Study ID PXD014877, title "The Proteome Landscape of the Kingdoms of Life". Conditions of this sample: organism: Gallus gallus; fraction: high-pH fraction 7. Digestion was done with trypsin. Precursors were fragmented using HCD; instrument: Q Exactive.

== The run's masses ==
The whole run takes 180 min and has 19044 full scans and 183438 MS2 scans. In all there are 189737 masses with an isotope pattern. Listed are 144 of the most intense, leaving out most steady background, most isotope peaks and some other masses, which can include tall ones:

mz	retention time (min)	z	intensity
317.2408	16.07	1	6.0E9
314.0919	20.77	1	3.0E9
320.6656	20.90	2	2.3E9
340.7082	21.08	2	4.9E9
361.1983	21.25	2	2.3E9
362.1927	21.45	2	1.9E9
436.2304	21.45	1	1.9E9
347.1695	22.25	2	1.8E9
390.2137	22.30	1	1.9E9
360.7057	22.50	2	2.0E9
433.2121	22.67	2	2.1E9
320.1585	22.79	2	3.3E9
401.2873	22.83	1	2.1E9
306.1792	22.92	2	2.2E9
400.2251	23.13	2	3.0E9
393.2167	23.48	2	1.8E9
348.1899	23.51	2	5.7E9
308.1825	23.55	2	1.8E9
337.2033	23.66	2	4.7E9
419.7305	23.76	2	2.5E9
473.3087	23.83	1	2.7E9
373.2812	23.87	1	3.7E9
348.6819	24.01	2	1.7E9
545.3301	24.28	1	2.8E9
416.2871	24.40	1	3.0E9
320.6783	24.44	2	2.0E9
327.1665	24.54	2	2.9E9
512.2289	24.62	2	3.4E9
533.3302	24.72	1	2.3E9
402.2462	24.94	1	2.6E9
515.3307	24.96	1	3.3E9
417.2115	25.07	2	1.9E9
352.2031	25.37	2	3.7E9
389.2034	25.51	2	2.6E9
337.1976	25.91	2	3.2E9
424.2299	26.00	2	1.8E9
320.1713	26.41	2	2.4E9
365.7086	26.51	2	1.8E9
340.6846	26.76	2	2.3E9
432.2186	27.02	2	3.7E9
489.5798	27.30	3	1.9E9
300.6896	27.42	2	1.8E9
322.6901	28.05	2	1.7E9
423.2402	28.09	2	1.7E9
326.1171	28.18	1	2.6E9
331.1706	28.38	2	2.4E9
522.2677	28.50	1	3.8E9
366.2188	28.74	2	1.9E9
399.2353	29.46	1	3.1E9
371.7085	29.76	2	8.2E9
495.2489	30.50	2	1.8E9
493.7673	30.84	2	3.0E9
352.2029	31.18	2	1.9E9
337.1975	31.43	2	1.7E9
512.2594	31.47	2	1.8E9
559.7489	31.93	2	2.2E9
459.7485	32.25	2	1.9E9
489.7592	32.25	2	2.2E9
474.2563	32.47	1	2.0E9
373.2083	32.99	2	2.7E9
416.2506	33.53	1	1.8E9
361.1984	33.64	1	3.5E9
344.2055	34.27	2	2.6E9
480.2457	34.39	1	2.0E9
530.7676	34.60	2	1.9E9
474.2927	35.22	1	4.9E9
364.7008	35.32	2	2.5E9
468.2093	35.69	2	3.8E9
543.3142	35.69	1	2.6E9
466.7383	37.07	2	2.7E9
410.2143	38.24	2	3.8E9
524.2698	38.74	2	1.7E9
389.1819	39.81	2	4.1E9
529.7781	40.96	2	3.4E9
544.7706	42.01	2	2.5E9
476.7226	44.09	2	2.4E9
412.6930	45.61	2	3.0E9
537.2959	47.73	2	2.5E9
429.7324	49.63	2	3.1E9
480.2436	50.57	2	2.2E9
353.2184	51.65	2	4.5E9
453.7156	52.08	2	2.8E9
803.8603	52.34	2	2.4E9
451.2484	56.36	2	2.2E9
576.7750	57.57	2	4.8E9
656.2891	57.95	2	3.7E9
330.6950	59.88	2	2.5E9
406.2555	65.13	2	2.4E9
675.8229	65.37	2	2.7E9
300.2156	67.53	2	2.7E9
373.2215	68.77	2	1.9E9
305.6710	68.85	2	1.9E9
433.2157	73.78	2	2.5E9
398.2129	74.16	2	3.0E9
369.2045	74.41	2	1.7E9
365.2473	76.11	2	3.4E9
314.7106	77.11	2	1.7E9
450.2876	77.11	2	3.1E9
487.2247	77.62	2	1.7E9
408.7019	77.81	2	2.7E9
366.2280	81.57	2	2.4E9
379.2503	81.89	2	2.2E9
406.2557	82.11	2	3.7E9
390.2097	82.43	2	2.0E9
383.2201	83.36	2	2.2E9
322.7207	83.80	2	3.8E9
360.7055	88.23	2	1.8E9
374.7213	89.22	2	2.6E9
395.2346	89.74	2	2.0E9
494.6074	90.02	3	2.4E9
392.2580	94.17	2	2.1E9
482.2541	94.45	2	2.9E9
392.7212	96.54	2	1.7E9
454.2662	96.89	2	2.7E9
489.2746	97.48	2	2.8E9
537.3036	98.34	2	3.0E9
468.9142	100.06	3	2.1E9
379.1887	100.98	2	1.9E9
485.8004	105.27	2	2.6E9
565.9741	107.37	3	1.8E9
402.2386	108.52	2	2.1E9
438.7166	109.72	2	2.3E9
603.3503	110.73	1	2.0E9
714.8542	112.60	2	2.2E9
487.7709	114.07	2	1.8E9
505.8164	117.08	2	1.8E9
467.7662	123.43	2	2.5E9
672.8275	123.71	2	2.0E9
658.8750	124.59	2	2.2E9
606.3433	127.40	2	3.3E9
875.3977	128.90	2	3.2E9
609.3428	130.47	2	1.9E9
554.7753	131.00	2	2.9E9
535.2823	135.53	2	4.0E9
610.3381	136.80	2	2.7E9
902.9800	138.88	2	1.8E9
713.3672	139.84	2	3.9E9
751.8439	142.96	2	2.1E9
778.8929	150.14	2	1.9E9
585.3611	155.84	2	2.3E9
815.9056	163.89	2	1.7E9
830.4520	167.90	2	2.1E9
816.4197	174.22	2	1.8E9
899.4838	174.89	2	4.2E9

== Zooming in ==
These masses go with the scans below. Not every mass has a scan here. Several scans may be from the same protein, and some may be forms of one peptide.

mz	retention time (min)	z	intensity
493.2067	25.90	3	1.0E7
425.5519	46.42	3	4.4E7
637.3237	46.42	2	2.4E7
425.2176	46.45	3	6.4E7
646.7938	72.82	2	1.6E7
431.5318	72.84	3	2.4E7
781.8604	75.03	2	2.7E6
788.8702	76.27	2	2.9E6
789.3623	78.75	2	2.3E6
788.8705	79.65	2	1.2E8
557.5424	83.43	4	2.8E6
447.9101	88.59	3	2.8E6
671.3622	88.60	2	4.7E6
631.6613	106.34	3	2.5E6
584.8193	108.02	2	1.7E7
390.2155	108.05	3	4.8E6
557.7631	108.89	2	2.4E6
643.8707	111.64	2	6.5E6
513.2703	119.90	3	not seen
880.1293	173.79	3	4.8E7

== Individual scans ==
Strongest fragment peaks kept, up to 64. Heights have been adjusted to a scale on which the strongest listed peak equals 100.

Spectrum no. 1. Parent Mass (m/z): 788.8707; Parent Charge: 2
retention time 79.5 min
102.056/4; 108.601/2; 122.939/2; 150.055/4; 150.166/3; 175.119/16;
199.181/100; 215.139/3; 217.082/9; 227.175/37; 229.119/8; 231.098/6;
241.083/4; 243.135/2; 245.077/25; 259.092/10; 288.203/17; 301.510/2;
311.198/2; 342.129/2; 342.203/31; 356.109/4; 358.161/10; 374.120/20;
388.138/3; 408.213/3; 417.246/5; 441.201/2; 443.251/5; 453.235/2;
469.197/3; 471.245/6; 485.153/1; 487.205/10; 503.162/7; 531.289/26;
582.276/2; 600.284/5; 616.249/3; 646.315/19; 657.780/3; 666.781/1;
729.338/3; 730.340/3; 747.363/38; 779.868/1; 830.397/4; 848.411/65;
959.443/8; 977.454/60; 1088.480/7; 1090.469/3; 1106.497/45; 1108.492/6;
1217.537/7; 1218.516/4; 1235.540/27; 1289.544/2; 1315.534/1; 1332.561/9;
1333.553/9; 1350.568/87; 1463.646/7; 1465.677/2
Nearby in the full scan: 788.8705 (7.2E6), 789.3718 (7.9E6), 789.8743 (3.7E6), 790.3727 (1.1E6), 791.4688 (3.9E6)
Assignment: LLDEEETTDNELR (confidence 99%)
Protein: Programmed cell death 6-interacting protein (PDCD6IP, Q5ZJ70)
Fragment ions: imm. E at 102.056, y1 at 175.119, a2 at 199.181, int. EL-CO at 215.139, int. TD at 217.082, b2 at 227.175, int. LD at 229.119, int. ET at 231.098, int. EE-H2O at 241.083, int. EL at 243.135, int. DE at 245.077, int. EE at 259.092, y2 at 288.203, b3 at 342.203, int. DEE-H2O at 356.109, int. LDE at 358.161, int. DEE at 374.120, int. EEE at 388.138, y3 at 417.246, a4 at 443.251, b4-H2O at 453.235, b4 at 471.245, int. LDEE at 487.205, int. DEEE at 503.162, y4 at 531.289, b5-H2O at 582.276, b5 at 600.284, y5 at 646.315, y11-H2O²⁺ at 666.781, b6 at 729.338, y6-NH3 at 730.340, y6 at 747.363, precursor-H2O²⁺ at 779.868, y7-H2O at 830.397, y7 at 848.411, y8-H2O at 959.443, y8 at 977.454, y9-H2O at 1088.480, y9 at 1106.497, y10-H2O at 1217.537, y10-NH3 at 1218.516, y10 at 1235.540, b11 at 1289.544, y11-H2O at 1332.561, y11 at 1350.568, y12 at 1463.646

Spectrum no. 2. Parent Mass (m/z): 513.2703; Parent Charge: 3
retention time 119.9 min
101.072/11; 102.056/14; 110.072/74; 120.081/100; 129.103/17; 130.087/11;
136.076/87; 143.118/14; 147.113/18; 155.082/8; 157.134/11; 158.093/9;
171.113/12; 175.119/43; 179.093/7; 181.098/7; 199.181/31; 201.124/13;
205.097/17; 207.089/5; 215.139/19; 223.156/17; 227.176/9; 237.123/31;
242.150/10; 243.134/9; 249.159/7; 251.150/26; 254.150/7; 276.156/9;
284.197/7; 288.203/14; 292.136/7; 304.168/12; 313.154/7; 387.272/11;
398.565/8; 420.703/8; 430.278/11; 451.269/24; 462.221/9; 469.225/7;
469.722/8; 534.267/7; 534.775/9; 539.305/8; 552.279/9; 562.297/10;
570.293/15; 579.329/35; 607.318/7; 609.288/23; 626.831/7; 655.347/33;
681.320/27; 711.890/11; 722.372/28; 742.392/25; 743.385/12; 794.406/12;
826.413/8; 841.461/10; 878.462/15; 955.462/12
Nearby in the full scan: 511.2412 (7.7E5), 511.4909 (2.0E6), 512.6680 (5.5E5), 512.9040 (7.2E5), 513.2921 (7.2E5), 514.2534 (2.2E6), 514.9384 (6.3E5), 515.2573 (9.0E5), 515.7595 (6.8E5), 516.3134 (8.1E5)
Assignment: IHDSVEIYQYLR picked at isotope +2 (confidence 99%)
Protein: TBC1 domain family member 2 (TBC1D2, A0A8V0XY35)
Fragment ions: imm. Q at 101.072, imm. E at 102.056, imm. H at 110.072, imm. Y at 136.076, y1-NH3 at 158.093, y1 at 175.119, a2 at 223.156, b2 at 251.150, y2 at 288.203, y3 at 451.269, b5-H2O at 534.267, b5 at 552.279, y4-NH3 at 562.297, y4 at 579.329, b6 at 681.320, y5 at 742.392, b7 at 794.406

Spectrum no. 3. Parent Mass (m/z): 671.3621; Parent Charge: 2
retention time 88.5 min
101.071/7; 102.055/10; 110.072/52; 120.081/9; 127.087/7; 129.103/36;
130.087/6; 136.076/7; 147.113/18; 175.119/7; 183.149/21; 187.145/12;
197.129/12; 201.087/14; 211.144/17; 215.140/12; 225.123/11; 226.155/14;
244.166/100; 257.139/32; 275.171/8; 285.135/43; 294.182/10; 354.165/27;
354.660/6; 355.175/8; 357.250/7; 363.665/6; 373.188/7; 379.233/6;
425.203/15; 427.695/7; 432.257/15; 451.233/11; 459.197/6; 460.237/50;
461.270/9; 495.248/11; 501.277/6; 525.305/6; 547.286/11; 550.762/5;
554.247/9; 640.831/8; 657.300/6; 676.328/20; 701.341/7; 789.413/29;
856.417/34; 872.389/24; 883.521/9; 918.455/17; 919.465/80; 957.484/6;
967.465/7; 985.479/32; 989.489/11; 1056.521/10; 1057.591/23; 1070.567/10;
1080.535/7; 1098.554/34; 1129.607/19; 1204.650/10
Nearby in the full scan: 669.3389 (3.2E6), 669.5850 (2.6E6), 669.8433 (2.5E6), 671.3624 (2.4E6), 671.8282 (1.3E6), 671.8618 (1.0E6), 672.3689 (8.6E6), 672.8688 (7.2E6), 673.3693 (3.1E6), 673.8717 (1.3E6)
Assignment: HFSSPTSQLIPK (confidence 99%)
Protein: TBC1 domain family member 2 (TBC1D2, A0A8V0XY35)
Fragment ions: imm. Q at 101.071, imm. H at 110.072, imm. F at 120.081, y1-H2O at 129.103, y1-NH3 at 130.087, y1 at 147.113, int. IP-CO at 183.149, int. IP at 211.144, y2-H2O at 226.155, y2 at 244.166, a2 at 257.139, b2 at 285.135, y3 at 357.250, b7-H2O²⁺ at 363.665, b8-H2O²⁺ at 427.695, b4 at 459.197, b6 at 657.300, b8 at 872.389, y8 at 883.521, a9 at 957.484, b9-H2O at 967.465, b9 at 985.479, y10 at 1057.591, a10 at 1070.567, b10 at 1098.554, y11 at 1204.650

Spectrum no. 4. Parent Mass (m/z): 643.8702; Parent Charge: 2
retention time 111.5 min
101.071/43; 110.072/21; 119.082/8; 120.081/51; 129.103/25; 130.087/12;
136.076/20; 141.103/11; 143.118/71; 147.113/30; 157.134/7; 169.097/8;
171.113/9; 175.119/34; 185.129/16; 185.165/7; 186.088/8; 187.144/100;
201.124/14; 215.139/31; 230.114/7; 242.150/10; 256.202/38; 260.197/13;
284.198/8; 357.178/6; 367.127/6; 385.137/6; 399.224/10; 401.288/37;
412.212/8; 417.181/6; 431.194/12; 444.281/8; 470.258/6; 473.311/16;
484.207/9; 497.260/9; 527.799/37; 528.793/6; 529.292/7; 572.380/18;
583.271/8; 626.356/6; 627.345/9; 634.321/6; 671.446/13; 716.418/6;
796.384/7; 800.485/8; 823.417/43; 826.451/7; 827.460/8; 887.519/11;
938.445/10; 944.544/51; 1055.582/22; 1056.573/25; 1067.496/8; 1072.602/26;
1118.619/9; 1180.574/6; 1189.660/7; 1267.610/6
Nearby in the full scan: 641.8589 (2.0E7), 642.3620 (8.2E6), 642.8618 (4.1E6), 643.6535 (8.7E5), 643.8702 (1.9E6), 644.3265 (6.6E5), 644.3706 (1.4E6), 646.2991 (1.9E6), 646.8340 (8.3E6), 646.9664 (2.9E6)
Assignment: TLQGSEVVNVLK (confidence 99%)
Protein: Programmed cell death 6-interacting protein (PDCD6IP, Q5ZJ70)
Fragment ions: imm. Q at 101.071, y1-H2O at 129.103, y1-NH3 at 130.087, y1 at 147.113, a2 at 187.144, b2 at 215.139, y2 at 260.197, y4 at 473.311, y10-H2O²⁺ at 527.799, y5 at 572.380, y6 at 671.446, y7 at 800.485, y8 at 887.519, y9 at 944.544, y10-NH3 at 1055.582, y10 at 1072.602

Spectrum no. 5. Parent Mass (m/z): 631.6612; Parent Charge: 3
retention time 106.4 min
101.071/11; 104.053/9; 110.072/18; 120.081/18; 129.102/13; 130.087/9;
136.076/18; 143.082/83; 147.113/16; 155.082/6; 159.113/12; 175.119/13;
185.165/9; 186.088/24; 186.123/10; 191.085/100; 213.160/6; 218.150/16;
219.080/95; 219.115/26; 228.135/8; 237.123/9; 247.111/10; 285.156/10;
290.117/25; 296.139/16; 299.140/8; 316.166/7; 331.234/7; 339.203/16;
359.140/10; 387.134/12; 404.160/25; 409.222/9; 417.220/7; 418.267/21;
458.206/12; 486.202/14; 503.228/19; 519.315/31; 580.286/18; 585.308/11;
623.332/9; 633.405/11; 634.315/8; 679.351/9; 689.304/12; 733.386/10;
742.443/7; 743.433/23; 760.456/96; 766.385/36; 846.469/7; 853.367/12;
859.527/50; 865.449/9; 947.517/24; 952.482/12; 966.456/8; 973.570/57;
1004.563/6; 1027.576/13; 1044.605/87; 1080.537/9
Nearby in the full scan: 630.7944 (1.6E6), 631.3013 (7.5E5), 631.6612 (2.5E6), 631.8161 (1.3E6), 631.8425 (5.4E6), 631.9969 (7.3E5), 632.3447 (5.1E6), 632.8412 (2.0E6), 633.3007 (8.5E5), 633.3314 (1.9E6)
Assignment: M[Oxidation]VPLQVQQSVSVYNQR picked at isotope +1 (confidence 90%)
Protein: Programmed cell death 6-interacting protein (PDCD6IP, Q5ZJ70)
Fragment ions: imm. Q at 101.071, imm. M at 104.053, imm. Y at 136.076, y1 at 175.119, a2 at 219.115, b2 at 247.111, a3 at 316.166, y3 at 417.220, y4 at 580.286, b5 at 585.308, y5 at 679.351, y6 at 766.385, y7 at 865.449, y8 at 952.482, y9 at 1080.537

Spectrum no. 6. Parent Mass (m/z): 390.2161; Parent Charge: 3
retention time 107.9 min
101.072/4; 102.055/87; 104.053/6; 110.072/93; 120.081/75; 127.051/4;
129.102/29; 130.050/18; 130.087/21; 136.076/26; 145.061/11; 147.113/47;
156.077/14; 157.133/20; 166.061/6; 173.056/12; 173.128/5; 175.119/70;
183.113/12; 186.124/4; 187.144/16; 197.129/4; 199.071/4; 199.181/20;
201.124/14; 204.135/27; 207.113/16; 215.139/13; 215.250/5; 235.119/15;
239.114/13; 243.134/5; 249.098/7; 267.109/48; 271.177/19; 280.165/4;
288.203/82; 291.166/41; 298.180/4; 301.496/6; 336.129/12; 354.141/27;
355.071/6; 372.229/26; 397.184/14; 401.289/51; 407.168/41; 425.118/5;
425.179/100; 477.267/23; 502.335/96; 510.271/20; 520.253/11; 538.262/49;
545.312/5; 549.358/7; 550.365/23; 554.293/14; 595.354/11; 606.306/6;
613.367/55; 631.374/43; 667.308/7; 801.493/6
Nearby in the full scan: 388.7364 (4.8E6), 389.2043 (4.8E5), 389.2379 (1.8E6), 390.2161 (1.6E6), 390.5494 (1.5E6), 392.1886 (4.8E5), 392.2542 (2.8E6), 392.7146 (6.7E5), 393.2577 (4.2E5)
Assignment: HESALETLLR (confidence 99%)
Protein: Programmed cell death 6-interacting protein (PDCD6IP, Q5ZJ70)
Fragment ions: imm. E at 102.055, imm. H at 110.072, y1 at 175.119, int. TL-CO at 187.144, int. TL-H2O at 197.129, int. TL at 215.139, a2 at 239.114, int. LE at 243.134, b2-H2O at 249.098, b2 at 267.109, y2-NH3 at 271.177, y2 at 288.203, b3-H2O at 336.129, b3 at 354.141, a4 at 397.184, y3 at 401.289, b4-H2O at 407.168, b4 at 425.179, y4 at 502.335, a5 at 510.271, b5-H2O at 520.253, b5 at 538.262, y5-H2O at 613.367, y5 at 631.374, b6 at 667.308

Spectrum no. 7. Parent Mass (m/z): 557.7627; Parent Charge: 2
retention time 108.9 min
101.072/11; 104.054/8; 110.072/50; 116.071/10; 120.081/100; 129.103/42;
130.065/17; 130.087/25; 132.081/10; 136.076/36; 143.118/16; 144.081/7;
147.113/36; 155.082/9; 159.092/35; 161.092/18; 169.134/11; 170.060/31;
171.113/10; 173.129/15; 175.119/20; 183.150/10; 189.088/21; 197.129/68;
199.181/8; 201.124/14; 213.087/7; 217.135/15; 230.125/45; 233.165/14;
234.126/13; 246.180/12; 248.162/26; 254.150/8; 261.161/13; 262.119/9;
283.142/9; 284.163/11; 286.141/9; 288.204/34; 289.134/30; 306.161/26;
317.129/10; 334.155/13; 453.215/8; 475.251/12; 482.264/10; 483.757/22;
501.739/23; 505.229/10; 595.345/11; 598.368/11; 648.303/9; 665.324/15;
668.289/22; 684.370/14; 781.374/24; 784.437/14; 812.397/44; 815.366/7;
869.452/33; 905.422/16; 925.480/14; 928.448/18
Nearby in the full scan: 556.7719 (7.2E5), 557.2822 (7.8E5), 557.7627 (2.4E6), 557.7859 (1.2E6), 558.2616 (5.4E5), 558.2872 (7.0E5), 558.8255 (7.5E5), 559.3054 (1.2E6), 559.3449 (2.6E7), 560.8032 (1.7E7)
Assignment: WFIYDENK (confidence 90%)
Protein: TBC1 domain family member 2 (TBC1D2, A0A8V0XY35)
Fragment ions: imm. F at 120.081, y1-H2O at 129.103, y1-NH3 at 130.087, imm. Y at 136.076, y1 at 147.113, imm. W at 159.092, a2 at 306.161, b2 at 334.155, y4 at 505.229, y5 at 668.289, y6 at 781.374, y7 at 928.448

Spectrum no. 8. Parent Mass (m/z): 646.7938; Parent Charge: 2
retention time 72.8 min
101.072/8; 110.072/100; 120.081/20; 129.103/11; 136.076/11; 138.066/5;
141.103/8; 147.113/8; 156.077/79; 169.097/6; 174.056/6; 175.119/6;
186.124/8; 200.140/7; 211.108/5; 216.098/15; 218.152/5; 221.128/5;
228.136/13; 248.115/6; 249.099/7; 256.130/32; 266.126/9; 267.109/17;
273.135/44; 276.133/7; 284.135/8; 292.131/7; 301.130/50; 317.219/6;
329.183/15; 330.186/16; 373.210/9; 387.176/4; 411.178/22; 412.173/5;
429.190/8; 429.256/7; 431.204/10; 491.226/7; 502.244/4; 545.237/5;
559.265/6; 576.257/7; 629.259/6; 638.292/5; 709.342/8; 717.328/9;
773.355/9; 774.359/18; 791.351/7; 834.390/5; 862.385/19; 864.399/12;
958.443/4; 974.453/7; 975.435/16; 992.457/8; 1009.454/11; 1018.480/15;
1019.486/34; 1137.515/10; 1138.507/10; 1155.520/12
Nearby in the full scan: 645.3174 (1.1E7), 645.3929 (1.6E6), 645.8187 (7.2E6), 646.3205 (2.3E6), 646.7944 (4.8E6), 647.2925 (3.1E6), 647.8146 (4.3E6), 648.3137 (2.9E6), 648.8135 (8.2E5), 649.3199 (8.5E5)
Assignment: HYQFASGAFQH (confidence 99%)
Protein: Programmed cell death 6-interacting protein (PDCD6IP, Q5ZJ70)
Fragment ions: imm. Q at 101.072, imm. H at 110.072, imm. F at 120.081, imm. Y at 136.076, y1-H2O at 138.066, y1 at 156.077, int. ASG at 216.098, y2-H2O at 266.126, y2-NH3 at 267.109, a2 at 273.135, int. QF at 276.133, y2 at 284.135, int. YQ at 292.131, b2 at 301.130, b7-H2O²⁺ at 387.176, b3-H2O at 411.178, b3 at 429.190, y3 at 431.204, y4 at 502.244, y5 at 559.265, b4 at 576.257, y7 at 717.328, b7 at 791.351, a8 at 834.390, b8 at 862.385, y8 at 864.399, y9-H2O at 974.453, y9-NH3 at 975.435, y9 at 992.457, b9 at 1009.454, b10 at 1137.515, y10-NH3 at 1138.507, y10 at 1155.520

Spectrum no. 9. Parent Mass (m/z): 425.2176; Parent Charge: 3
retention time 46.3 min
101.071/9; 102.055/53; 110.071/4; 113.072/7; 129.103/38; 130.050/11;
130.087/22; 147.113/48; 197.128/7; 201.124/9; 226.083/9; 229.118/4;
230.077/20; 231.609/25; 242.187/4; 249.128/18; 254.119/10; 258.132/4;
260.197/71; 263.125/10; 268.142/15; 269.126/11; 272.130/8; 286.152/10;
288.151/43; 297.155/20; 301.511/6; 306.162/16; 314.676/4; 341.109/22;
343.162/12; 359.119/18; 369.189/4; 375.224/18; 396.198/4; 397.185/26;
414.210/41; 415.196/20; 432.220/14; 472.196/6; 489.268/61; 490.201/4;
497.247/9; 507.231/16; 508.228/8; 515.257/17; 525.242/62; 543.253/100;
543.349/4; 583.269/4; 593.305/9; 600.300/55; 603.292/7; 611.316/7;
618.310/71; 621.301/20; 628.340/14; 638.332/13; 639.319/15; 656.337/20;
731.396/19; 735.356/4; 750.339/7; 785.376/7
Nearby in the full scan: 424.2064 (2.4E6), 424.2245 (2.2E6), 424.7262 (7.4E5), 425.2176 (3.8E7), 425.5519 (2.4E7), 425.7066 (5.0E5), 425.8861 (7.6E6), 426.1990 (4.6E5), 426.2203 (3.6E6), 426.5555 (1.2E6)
Assignment: EREQLENDLK (confidence 99%)
Protein: Programmed cell death 6-interacting protein (PDCD6IP, Q5ZJ70)
Fragment ions: imm. Q at 101.071, a1 at 102.055, y1-H2O at 129.103, y1-NH3 at 130.087, y1 at 147.113, int. DL-CO at 201.124, int. DL at 229.118, int. ND at 230.077, y2-H2O at 242.187, y2 at 260.197, b4-H2O²⁺ at 263.125, b2-H2O at 268.142, b2-NH3 at 269.126, b4²⁺ at 272.130, b2 at 286.152, int. END-H2O at 341.109, int. NDL at 343.162, int. END at 359.119, y3 at 375.224, int. REQ-H2O at 396.198, b3-H2O at 397.185, int. REQ at 414.210, b3 at 415.196, y4 at 489.268, a4 at 515.257, b4-H2O at 525.242, b4 at 543.253, y5-H2O at 600.300, y5 at 618.310, a5 at 628.340, b5-H2O at 638.332, b5 at 656.337, y6 at 731.396, b6 at 785.376

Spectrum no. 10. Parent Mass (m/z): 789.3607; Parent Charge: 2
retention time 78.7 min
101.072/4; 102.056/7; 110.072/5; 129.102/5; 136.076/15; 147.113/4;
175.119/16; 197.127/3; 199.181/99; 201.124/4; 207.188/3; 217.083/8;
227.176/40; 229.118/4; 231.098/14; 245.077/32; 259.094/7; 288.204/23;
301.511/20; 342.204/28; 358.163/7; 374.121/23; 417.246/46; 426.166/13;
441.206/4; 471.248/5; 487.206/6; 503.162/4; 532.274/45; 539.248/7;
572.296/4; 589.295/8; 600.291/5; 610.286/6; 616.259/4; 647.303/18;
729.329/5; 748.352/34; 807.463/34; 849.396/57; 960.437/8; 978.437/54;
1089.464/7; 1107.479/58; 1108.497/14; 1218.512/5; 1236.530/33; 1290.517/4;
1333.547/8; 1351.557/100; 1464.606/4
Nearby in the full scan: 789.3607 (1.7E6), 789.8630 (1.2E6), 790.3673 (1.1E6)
Compared with scan 1, this peptide measures about 0.98 Da heavier. The peaks in common include that scan's b2, b3, b4, b5, b6, y1, y2 and y3. Moved by the same mass: scan 1's b11 to 1290.517, y4 to 532.274, y5 to 647.303, y6 to 748.352, y7 to 849.396.
Assignment: LLDEEETTDN[Deamidated]ELR (confidence 99%)
Protein: Programmed cell death 6-interacting protein (PDCD6IP, Q5ZJ70)
Fragment ions: imm. E at 102.056, y1 at 175.119, a2 at 199.181, int. LD-CO at 201.124, int. TD at 217.083, b2 at 227.176, int. LD at 229.118, int. ET at 231.098, int. DE at 245.077, int. EE at 259.094, y2 at 288.204, b3 at 342.204, int. LDE at 358.163, int. DEE at 374.121, y3 at 417.246, b4 at 471.248, int. LDEE at 487.206, int. DEEE at 503.162, y4 at 532.274, a5 at 572.296, b5 at 600.291, y5 at 647.303, b6 at 729.329, y6 at 748.352, y7 at 849.396, y8-H2O at 960.437, y8 at 978.437, y9-H2O at 1089.464, y9 at 1107.479, y10-H2O at 1218.512, y10 at 1236.530, b11 at 1290.517, y11-H2O at 1333.547, y11 at 1351.557

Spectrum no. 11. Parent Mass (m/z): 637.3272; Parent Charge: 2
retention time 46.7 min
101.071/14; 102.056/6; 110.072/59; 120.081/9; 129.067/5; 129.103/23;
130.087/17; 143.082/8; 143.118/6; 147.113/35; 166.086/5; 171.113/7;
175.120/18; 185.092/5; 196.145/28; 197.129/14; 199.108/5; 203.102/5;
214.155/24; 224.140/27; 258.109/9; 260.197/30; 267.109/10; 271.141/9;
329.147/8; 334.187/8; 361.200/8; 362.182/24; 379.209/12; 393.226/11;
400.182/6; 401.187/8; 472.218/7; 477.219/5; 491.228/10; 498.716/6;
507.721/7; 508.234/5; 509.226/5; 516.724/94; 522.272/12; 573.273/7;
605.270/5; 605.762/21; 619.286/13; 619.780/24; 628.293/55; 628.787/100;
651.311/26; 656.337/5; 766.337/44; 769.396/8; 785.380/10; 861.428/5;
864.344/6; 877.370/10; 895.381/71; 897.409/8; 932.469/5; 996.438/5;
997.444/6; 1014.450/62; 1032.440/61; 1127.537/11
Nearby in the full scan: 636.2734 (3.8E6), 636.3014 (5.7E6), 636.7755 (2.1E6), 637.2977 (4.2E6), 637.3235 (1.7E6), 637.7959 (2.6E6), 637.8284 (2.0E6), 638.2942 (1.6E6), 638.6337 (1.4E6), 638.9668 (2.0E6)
The same neutral mass as scan 9, at another charge and at about the same time. Recurring here: that scan's b5, b6, y1 and y2.
Assignment: EREQLENDLK (confidence 90%)
Protein: Programmed cell death 6-interacting protein (PDCD6IP, Q5ZJ70)
Fragment ions: imm. Q at 101.071, a1 at 102.056, y1-H2O at 129.103, y1-NH3 at 130.087, y1 at 147.113, y2 at 260.197, b5 at 656.337, b6 at 785.380, b8-H2O at 996.438, b8-H2O M+1 at 997.444, b8 at 1014.450, b9 at 1127.537
Probably mixed in: QLHEDEEFAR, 2+, precursor 637.29. Ions: y1 at 175.120, b3 at 379.209, y3 at 393.226, y4 at 522.272, y5 at 651.311, y6 at 766.337, y7 at 895.381, y8 at 1032.440

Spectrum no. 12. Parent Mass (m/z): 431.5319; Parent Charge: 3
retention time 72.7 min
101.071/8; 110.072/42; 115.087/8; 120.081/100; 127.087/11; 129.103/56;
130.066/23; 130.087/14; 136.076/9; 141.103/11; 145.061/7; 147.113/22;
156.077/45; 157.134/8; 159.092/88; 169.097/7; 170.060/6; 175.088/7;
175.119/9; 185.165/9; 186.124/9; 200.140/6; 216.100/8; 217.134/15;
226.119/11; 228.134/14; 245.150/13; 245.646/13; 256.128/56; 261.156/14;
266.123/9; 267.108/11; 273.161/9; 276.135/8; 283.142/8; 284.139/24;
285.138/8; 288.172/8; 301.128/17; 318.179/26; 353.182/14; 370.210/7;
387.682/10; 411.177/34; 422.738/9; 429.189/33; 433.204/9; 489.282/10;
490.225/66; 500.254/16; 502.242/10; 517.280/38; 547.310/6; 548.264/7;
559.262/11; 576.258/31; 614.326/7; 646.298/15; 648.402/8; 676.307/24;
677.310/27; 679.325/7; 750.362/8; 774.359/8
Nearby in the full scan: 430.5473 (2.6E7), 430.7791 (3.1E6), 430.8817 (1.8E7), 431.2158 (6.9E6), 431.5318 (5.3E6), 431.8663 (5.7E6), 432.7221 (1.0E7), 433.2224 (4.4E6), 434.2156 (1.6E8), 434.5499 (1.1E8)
Same neutral mass as scan 8, in a different charge state and at about the same time. Recurring here: that scan's b2, b3, b4, y1, y2, y4 and y5.
Assignment: HYQFASGAFQH (confidence 99%)
Protein: Programmed cell death 6-interacting protein (PDCD6IP, Q5ZJ70)
Fragment ions: imm. Q at 101.071, imm. H at 110.072, imm. F at 120.081, imm. Y at 136.076, y1 at 156.077, int. ASG at 216.100, y2-H2O at 266.123, y2-NH3 at 267.108, int. GAF at 276.135, y2 at 284.139, b2 at 301.128, b3-H2O at 411.177, b3 at 429.189, y4 at 502.242, a4 at 548.264, y5 at 559.262, b4 at 576.258, y6 at 646.298

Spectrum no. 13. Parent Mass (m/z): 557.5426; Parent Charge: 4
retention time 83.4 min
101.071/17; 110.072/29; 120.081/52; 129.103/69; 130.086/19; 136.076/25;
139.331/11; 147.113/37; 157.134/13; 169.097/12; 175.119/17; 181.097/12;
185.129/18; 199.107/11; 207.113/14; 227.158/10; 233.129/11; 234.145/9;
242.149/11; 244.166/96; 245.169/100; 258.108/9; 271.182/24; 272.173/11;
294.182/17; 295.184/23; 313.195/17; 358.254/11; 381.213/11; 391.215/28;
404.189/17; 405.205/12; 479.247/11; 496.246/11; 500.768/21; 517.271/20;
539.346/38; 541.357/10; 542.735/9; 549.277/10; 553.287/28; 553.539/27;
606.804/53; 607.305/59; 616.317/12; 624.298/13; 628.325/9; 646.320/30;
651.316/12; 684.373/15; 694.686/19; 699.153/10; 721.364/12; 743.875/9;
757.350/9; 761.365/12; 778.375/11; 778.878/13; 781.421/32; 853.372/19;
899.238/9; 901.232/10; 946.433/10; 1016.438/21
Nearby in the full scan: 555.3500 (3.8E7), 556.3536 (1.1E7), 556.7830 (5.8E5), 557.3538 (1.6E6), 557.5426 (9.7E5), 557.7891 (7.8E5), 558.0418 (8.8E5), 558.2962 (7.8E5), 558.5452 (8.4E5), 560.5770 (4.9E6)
Assignment: KQEELLK[Carbamidomethyl]NIQNAHQDFSK (confidence 85%); alternatively something unlisted (confidence 15%)
Protein: Programmed cell death 6-interacting protein (PDCD6IP, Q5ZJ70)
Fragment ions: imm. Q at 101.071, imm. H at 110.072, imm. F at 120.081, y1-H2O at 129.103, y1-NH3 at 130.086, y1 at 147.113, y2 at 234.145, y3 at 381.213, y4 at 496.246, precursor-NH3⁴⁺ at 553.287, precursor-NH3⁴⁺ M+1 at 553.539, b15³⁺ at 616.317, y5 at 624.298, b5 at 628.325, y11²⁺ at 651.316, y12²⁺ at 743.875, y6 at 761.365, y8 at 946.433

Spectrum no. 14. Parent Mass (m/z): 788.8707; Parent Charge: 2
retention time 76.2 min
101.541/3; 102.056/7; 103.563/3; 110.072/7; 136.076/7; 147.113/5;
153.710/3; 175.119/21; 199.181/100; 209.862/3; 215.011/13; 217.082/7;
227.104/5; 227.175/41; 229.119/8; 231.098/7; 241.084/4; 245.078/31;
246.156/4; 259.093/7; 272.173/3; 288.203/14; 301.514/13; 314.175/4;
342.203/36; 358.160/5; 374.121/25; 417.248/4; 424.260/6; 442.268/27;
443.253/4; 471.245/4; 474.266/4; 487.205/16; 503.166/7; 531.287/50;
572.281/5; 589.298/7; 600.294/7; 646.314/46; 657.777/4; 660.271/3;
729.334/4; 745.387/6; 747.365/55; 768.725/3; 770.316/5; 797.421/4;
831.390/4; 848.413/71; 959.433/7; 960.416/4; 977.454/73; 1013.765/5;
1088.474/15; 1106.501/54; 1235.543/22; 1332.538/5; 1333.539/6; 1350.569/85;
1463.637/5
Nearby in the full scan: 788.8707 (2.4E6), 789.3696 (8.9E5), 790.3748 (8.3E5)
Same precursor as scan 1, but 3 min earlier. The peaks in common include that scan's y5, y6, y7, y8, y9, y10, y11 and y12.
Assignment: LLDEEETTDNELR (confidence 99%)
Protein: Programmed cell death 6-interacting protein (PDCD6IP, Q5ZJ70)
Fragment ions: imm. E at 102.056, y1 at 175.119, a2 at 199.181, int. TD at 217.082, b2 at 227.175, int. LD at 229.119, int. ET at 231.098, int. EE-H2O at 241.084, int. DE at 245.078, int. EE at 259.093, y2 at 288.203, b3 at 342.203, int. LDE at 358.160, int. DEE at 374.121, y3 at 417.248, a4 at 443.253, b4 at 471.245, int. LDEE at 487.205, int. DEEE at 503.166, y4 at 531.287, b5 at 600.294, y5 at 646.314, b6 at 729.334, y6 at 747.365, y7-NH3 at 831.390, y7 at 848.413, y8-H2O at 959.433, y8 at 977.454, y9 at 1106.501, y10 at 1235.543, y11-NH3 at 1333.539, y11 at 1350.569, y12 at 1463.637

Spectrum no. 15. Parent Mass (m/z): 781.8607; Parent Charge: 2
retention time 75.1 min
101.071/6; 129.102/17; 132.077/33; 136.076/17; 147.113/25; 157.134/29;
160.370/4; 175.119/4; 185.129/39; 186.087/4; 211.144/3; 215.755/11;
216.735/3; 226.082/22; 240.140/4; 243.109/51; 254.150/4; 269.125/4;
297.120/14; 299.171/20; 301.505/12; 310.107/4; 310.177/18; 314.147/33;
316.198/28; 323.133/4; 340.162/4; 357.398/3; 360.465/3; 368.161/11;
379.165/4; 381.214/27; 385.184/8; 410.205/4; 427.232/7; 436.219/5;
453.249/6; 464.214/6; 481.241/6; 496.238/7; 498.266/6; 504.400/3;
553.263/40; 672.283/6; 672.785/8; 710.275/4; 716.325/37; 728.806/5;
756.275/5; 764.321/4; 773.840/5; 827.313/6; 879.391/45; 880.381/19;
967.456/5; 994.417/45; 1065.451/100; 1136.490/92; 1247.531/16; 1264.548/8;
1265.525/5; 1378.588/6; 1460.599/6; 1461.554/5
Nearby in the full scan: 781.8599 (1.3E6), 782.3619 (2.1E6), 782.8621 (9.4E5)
Assignment: LANQAADYYGDAYK (confidence 99%)
Protein: Programmed cell death 6-interacting protein (PDCD6IP, Q5ZJ70)
Fragment ions: imm. Q at 101.071, y1-H2O at 129.102, imm. Y at 136.076, y1 at 147.113, a2 at 157.134, b2 at 185.129, int. AN at 186.087, int. NQ at 243.109, b3 at 299.171, y2 at 310.177, int. ANQ at 314.147, y3 at 381.214, int. ANQA at 385.184, b4-NH3 at 410.205, b4 at 427.232, b5-NH3 at 481.241, y4 at 496.238, b5 at 498.266, y5 at 553.263, y6 at 716.325, y7 at 879.391, y8 at 994.417, y9 at 1065.451, y10 at 1136.490, y11-NH3 at 1247.531, y11 at 1264.548, y12 at 1378.588

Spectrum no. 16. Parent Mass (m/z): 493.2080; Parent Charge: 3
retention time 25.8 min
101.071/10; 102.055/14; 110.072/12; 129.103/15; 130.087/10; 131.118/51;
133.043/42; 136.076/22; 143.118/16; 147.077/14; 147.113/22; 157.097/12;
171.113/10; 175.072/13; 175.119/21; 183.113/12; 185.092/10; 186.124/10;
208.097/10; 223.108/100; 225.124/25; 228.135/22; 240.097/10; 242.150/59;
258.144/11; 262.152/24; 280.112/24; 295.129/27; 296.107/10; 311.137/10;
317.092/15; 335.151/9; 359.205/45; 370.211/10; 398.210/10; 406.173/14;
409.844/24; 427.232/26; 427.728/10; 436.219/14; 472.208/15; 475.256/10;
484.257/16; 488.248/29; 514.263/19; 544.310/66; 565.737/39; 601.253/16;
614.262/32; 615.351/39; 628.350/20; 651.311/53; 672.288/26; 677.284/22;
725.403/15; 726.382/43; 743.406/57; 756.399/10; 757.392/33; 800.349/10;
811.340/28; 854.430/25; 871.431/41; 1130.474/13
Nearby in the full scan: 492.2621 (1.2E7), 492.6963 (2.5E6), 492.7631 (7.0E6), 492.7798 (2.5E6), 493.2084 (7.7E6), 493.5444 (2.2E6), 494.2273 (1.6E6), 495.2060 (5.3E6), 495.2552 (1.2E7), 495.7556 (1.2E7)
Assignment: SYPSGDAQAEHC[Carbamidomethyl]R (confidence 99%)
Protein: Programmed cell death 6-interacting protein (PDCD6IP, Q5ZJ70)
Fragment ions: imm. Q at 101.071, imm. E at 102.055, imm. H at 110.072, imm. C(cam) at 133.043, imm. Y at 136.076, y1 at 175.119, a2 at 223.108, y2 at 335.151, y11³⁺ at 409.844, y3 at 472.208, y10²⁺ at 565.737, y4 at 601.253, y11²⁺ at 614.262, y5 at 672.288, y6 at 800.349, y10 at 1130.474

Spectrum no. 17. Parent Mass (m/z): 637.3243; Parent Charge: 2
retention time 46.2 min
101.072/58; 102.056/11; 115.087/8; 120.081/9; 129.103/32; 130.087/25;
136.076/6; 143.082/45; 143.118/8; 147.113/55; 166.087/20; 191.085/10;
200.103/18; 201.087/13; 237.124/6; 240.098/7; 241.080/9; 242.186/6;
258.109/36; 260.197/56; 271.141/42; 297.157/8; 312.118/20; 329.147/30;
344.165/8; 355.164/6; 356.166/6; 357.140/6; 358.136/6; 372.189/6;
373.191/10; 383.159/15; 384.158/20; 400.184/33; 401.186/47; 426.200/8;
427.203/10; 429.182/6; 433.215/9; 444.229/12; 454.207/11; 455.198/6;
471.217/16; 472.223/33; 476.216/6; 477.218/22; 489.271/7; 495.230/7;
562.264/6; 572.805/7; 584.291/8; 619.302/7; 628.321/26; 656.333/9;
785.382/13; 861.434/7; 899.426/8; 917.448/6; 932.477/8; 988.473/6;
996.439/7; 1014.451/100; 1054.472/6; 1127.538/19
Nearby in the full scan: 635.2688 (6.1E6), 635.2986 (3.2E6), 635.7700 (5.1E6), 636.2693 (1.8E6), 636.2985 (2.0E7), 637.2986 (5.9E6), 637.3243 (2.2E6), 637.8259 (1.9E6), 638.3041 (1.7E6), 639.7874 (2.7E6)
Same neutral mass as scan 9, at another charge and at about the same time. Recurring here: that scan's b5, b6, y1, y2 and y4.
Assignment: EREQLENDLK (confidence 99%)
Protein: Programmed cell death 6-interacting protein (PDCD6IP, Q5ZJ70)
Fragment ions: imm. Q at 101.072, a1 at 102.056, y1-H2O at 129.103, y1-NH3 at 130.087, y1 at 147.113, y2-H2O at 242.186, y2 at 260.197, y4 at 489.271, y9²⁺ at 572.805, precursor-H2O²⁺ at 628.321, b5 at 656.333, b6 at 785.382, b7 at 899.426, b8-H2O at 996.439, b8 at 1014.451, b9 at 1127.538

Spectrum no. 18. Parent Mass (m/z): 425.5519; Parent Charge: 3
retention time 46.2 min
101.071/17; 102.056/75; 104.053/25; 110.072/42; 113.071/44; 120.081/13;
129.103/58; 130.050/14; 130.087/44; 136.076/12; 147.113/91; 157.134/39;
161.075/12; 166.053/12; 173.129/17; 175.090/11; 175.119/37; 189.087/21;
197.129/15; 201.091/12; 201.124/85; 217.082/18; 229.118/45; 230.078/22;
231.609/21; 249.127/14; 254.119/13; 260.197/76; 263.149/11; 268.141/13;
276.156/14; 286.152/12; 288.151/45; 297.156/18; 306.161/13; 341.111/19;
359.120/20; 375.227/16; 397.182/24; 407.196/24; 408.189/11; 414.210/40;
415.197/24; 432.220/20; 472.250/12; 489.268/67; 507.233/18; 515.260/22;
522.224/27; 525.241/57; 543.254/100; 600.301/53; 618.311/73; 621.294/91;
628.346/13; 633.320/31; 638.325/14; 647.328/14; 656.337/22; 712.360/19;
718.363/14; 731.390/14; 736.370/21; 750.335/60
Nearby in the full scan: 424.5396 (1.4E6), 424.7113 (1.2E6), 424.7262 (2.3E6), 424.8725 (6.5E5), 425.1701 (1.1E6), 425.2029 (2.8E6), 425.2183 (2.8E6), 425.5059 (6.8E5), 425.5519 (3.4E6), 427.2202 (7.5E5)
Assignment: EREQLENDLK picked at isotope +1 (confidence 99%)
Protein: Programmed cell death 6-interacting protein (PDCD6IP, Q5ZJ70)
Fragment ions: imm. Q at 101.071, a1 at 102.056, y1-H2O at 129.103, y1-NH3 at 130.087, y1 at 147.113, y2 at 260.197, b2-H2O at 268.141, b2 at 286.152, int. END-H2O at 341.111, int. END at 359.120, y3 at 375.227, b3-H2O at 397.182, int. REQ at 414.210, b3 at 415.197, y4 at 489.268, a4 at 515.260, b4-H2O at 525.241, b4 at 543.254, y5-H2O at 600.301, y5 at 618.311, a5 at 628.346, b5-H2O at 638.325, b5 at 656.337, y6 at 731.390

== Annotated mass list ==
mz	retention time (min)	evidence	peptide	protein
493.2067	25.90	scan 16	SYPSGDAQAEHC[Carbamidomethyl]R	PDCD6IP
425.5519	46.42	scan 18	EREQLENDLK picked at isotope +1	PDCD6IP
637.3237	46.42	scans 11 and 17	EREQLENDLK	PDCD6IP
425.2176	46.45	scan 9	EREQLENDLK	PDCD6IP
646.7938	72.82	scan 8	HYQFASGAFQH	PDCD6IP
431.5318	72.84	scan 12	HYQFASGAFQH	PDCD6IP
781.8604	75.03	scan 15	LANQAADYYGDAYK	PDCD6IP
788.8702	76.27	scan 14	LLDEEETTDNELR	PDCD6IP
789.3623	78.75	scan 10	LLDEEETTDN[Deamidated]ELR	PDCD6IP
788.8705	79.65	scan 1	LLDEEETTDNELR	PDCD6IP
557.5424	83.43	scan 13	KQEELLK[Carbamidomethyl]NIQNAHQDFSK	PDCD6IP
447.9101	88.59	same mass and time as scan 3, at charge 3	HFSSPTSQLIPK	TBC1D2
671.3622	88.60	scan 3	HFSSPTSQLIPK	TBC1D2
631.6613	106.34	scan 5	M[Oxidation]VPLQVQQSVSVYNQR picked at isotope +1	PDCD6IP
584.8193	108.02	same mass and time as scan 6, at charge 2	HESALETLLR	PDCD6IP
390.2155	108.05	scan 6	HESALETLLR	PDCD6IP
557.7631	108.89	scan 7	WFIYDENK	TBC1D2
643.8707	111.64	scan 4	TLQGSEVVNVLK	PDCD6IP
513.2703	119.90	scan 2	IHDSVEIYQYLR picked at isotope +2	TBC1D2
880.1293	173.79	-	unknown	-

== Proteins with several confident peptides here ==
- Scans 1, 4, 5, 6, 8, 9, 10, 11, 12, 13, 14, 15, 16, 17 and 18: 9 peptides of Programmed cell death 6-interacting protein (PDCD6IP, Q5ZJ70). These scans cover residues 28-40, 60-69, 151-161, 215-228, 362-377, 461-473, 546-557, 569-578 and 625-642 of its 882 residues.
- Scans 2, 3 and 7: 3 peptides of TBC1 domain family member 2 (TBC1D2, A0A8V0XY35). These scans cover residues 82-89, 678-689 and 834-845 of its 921 residues.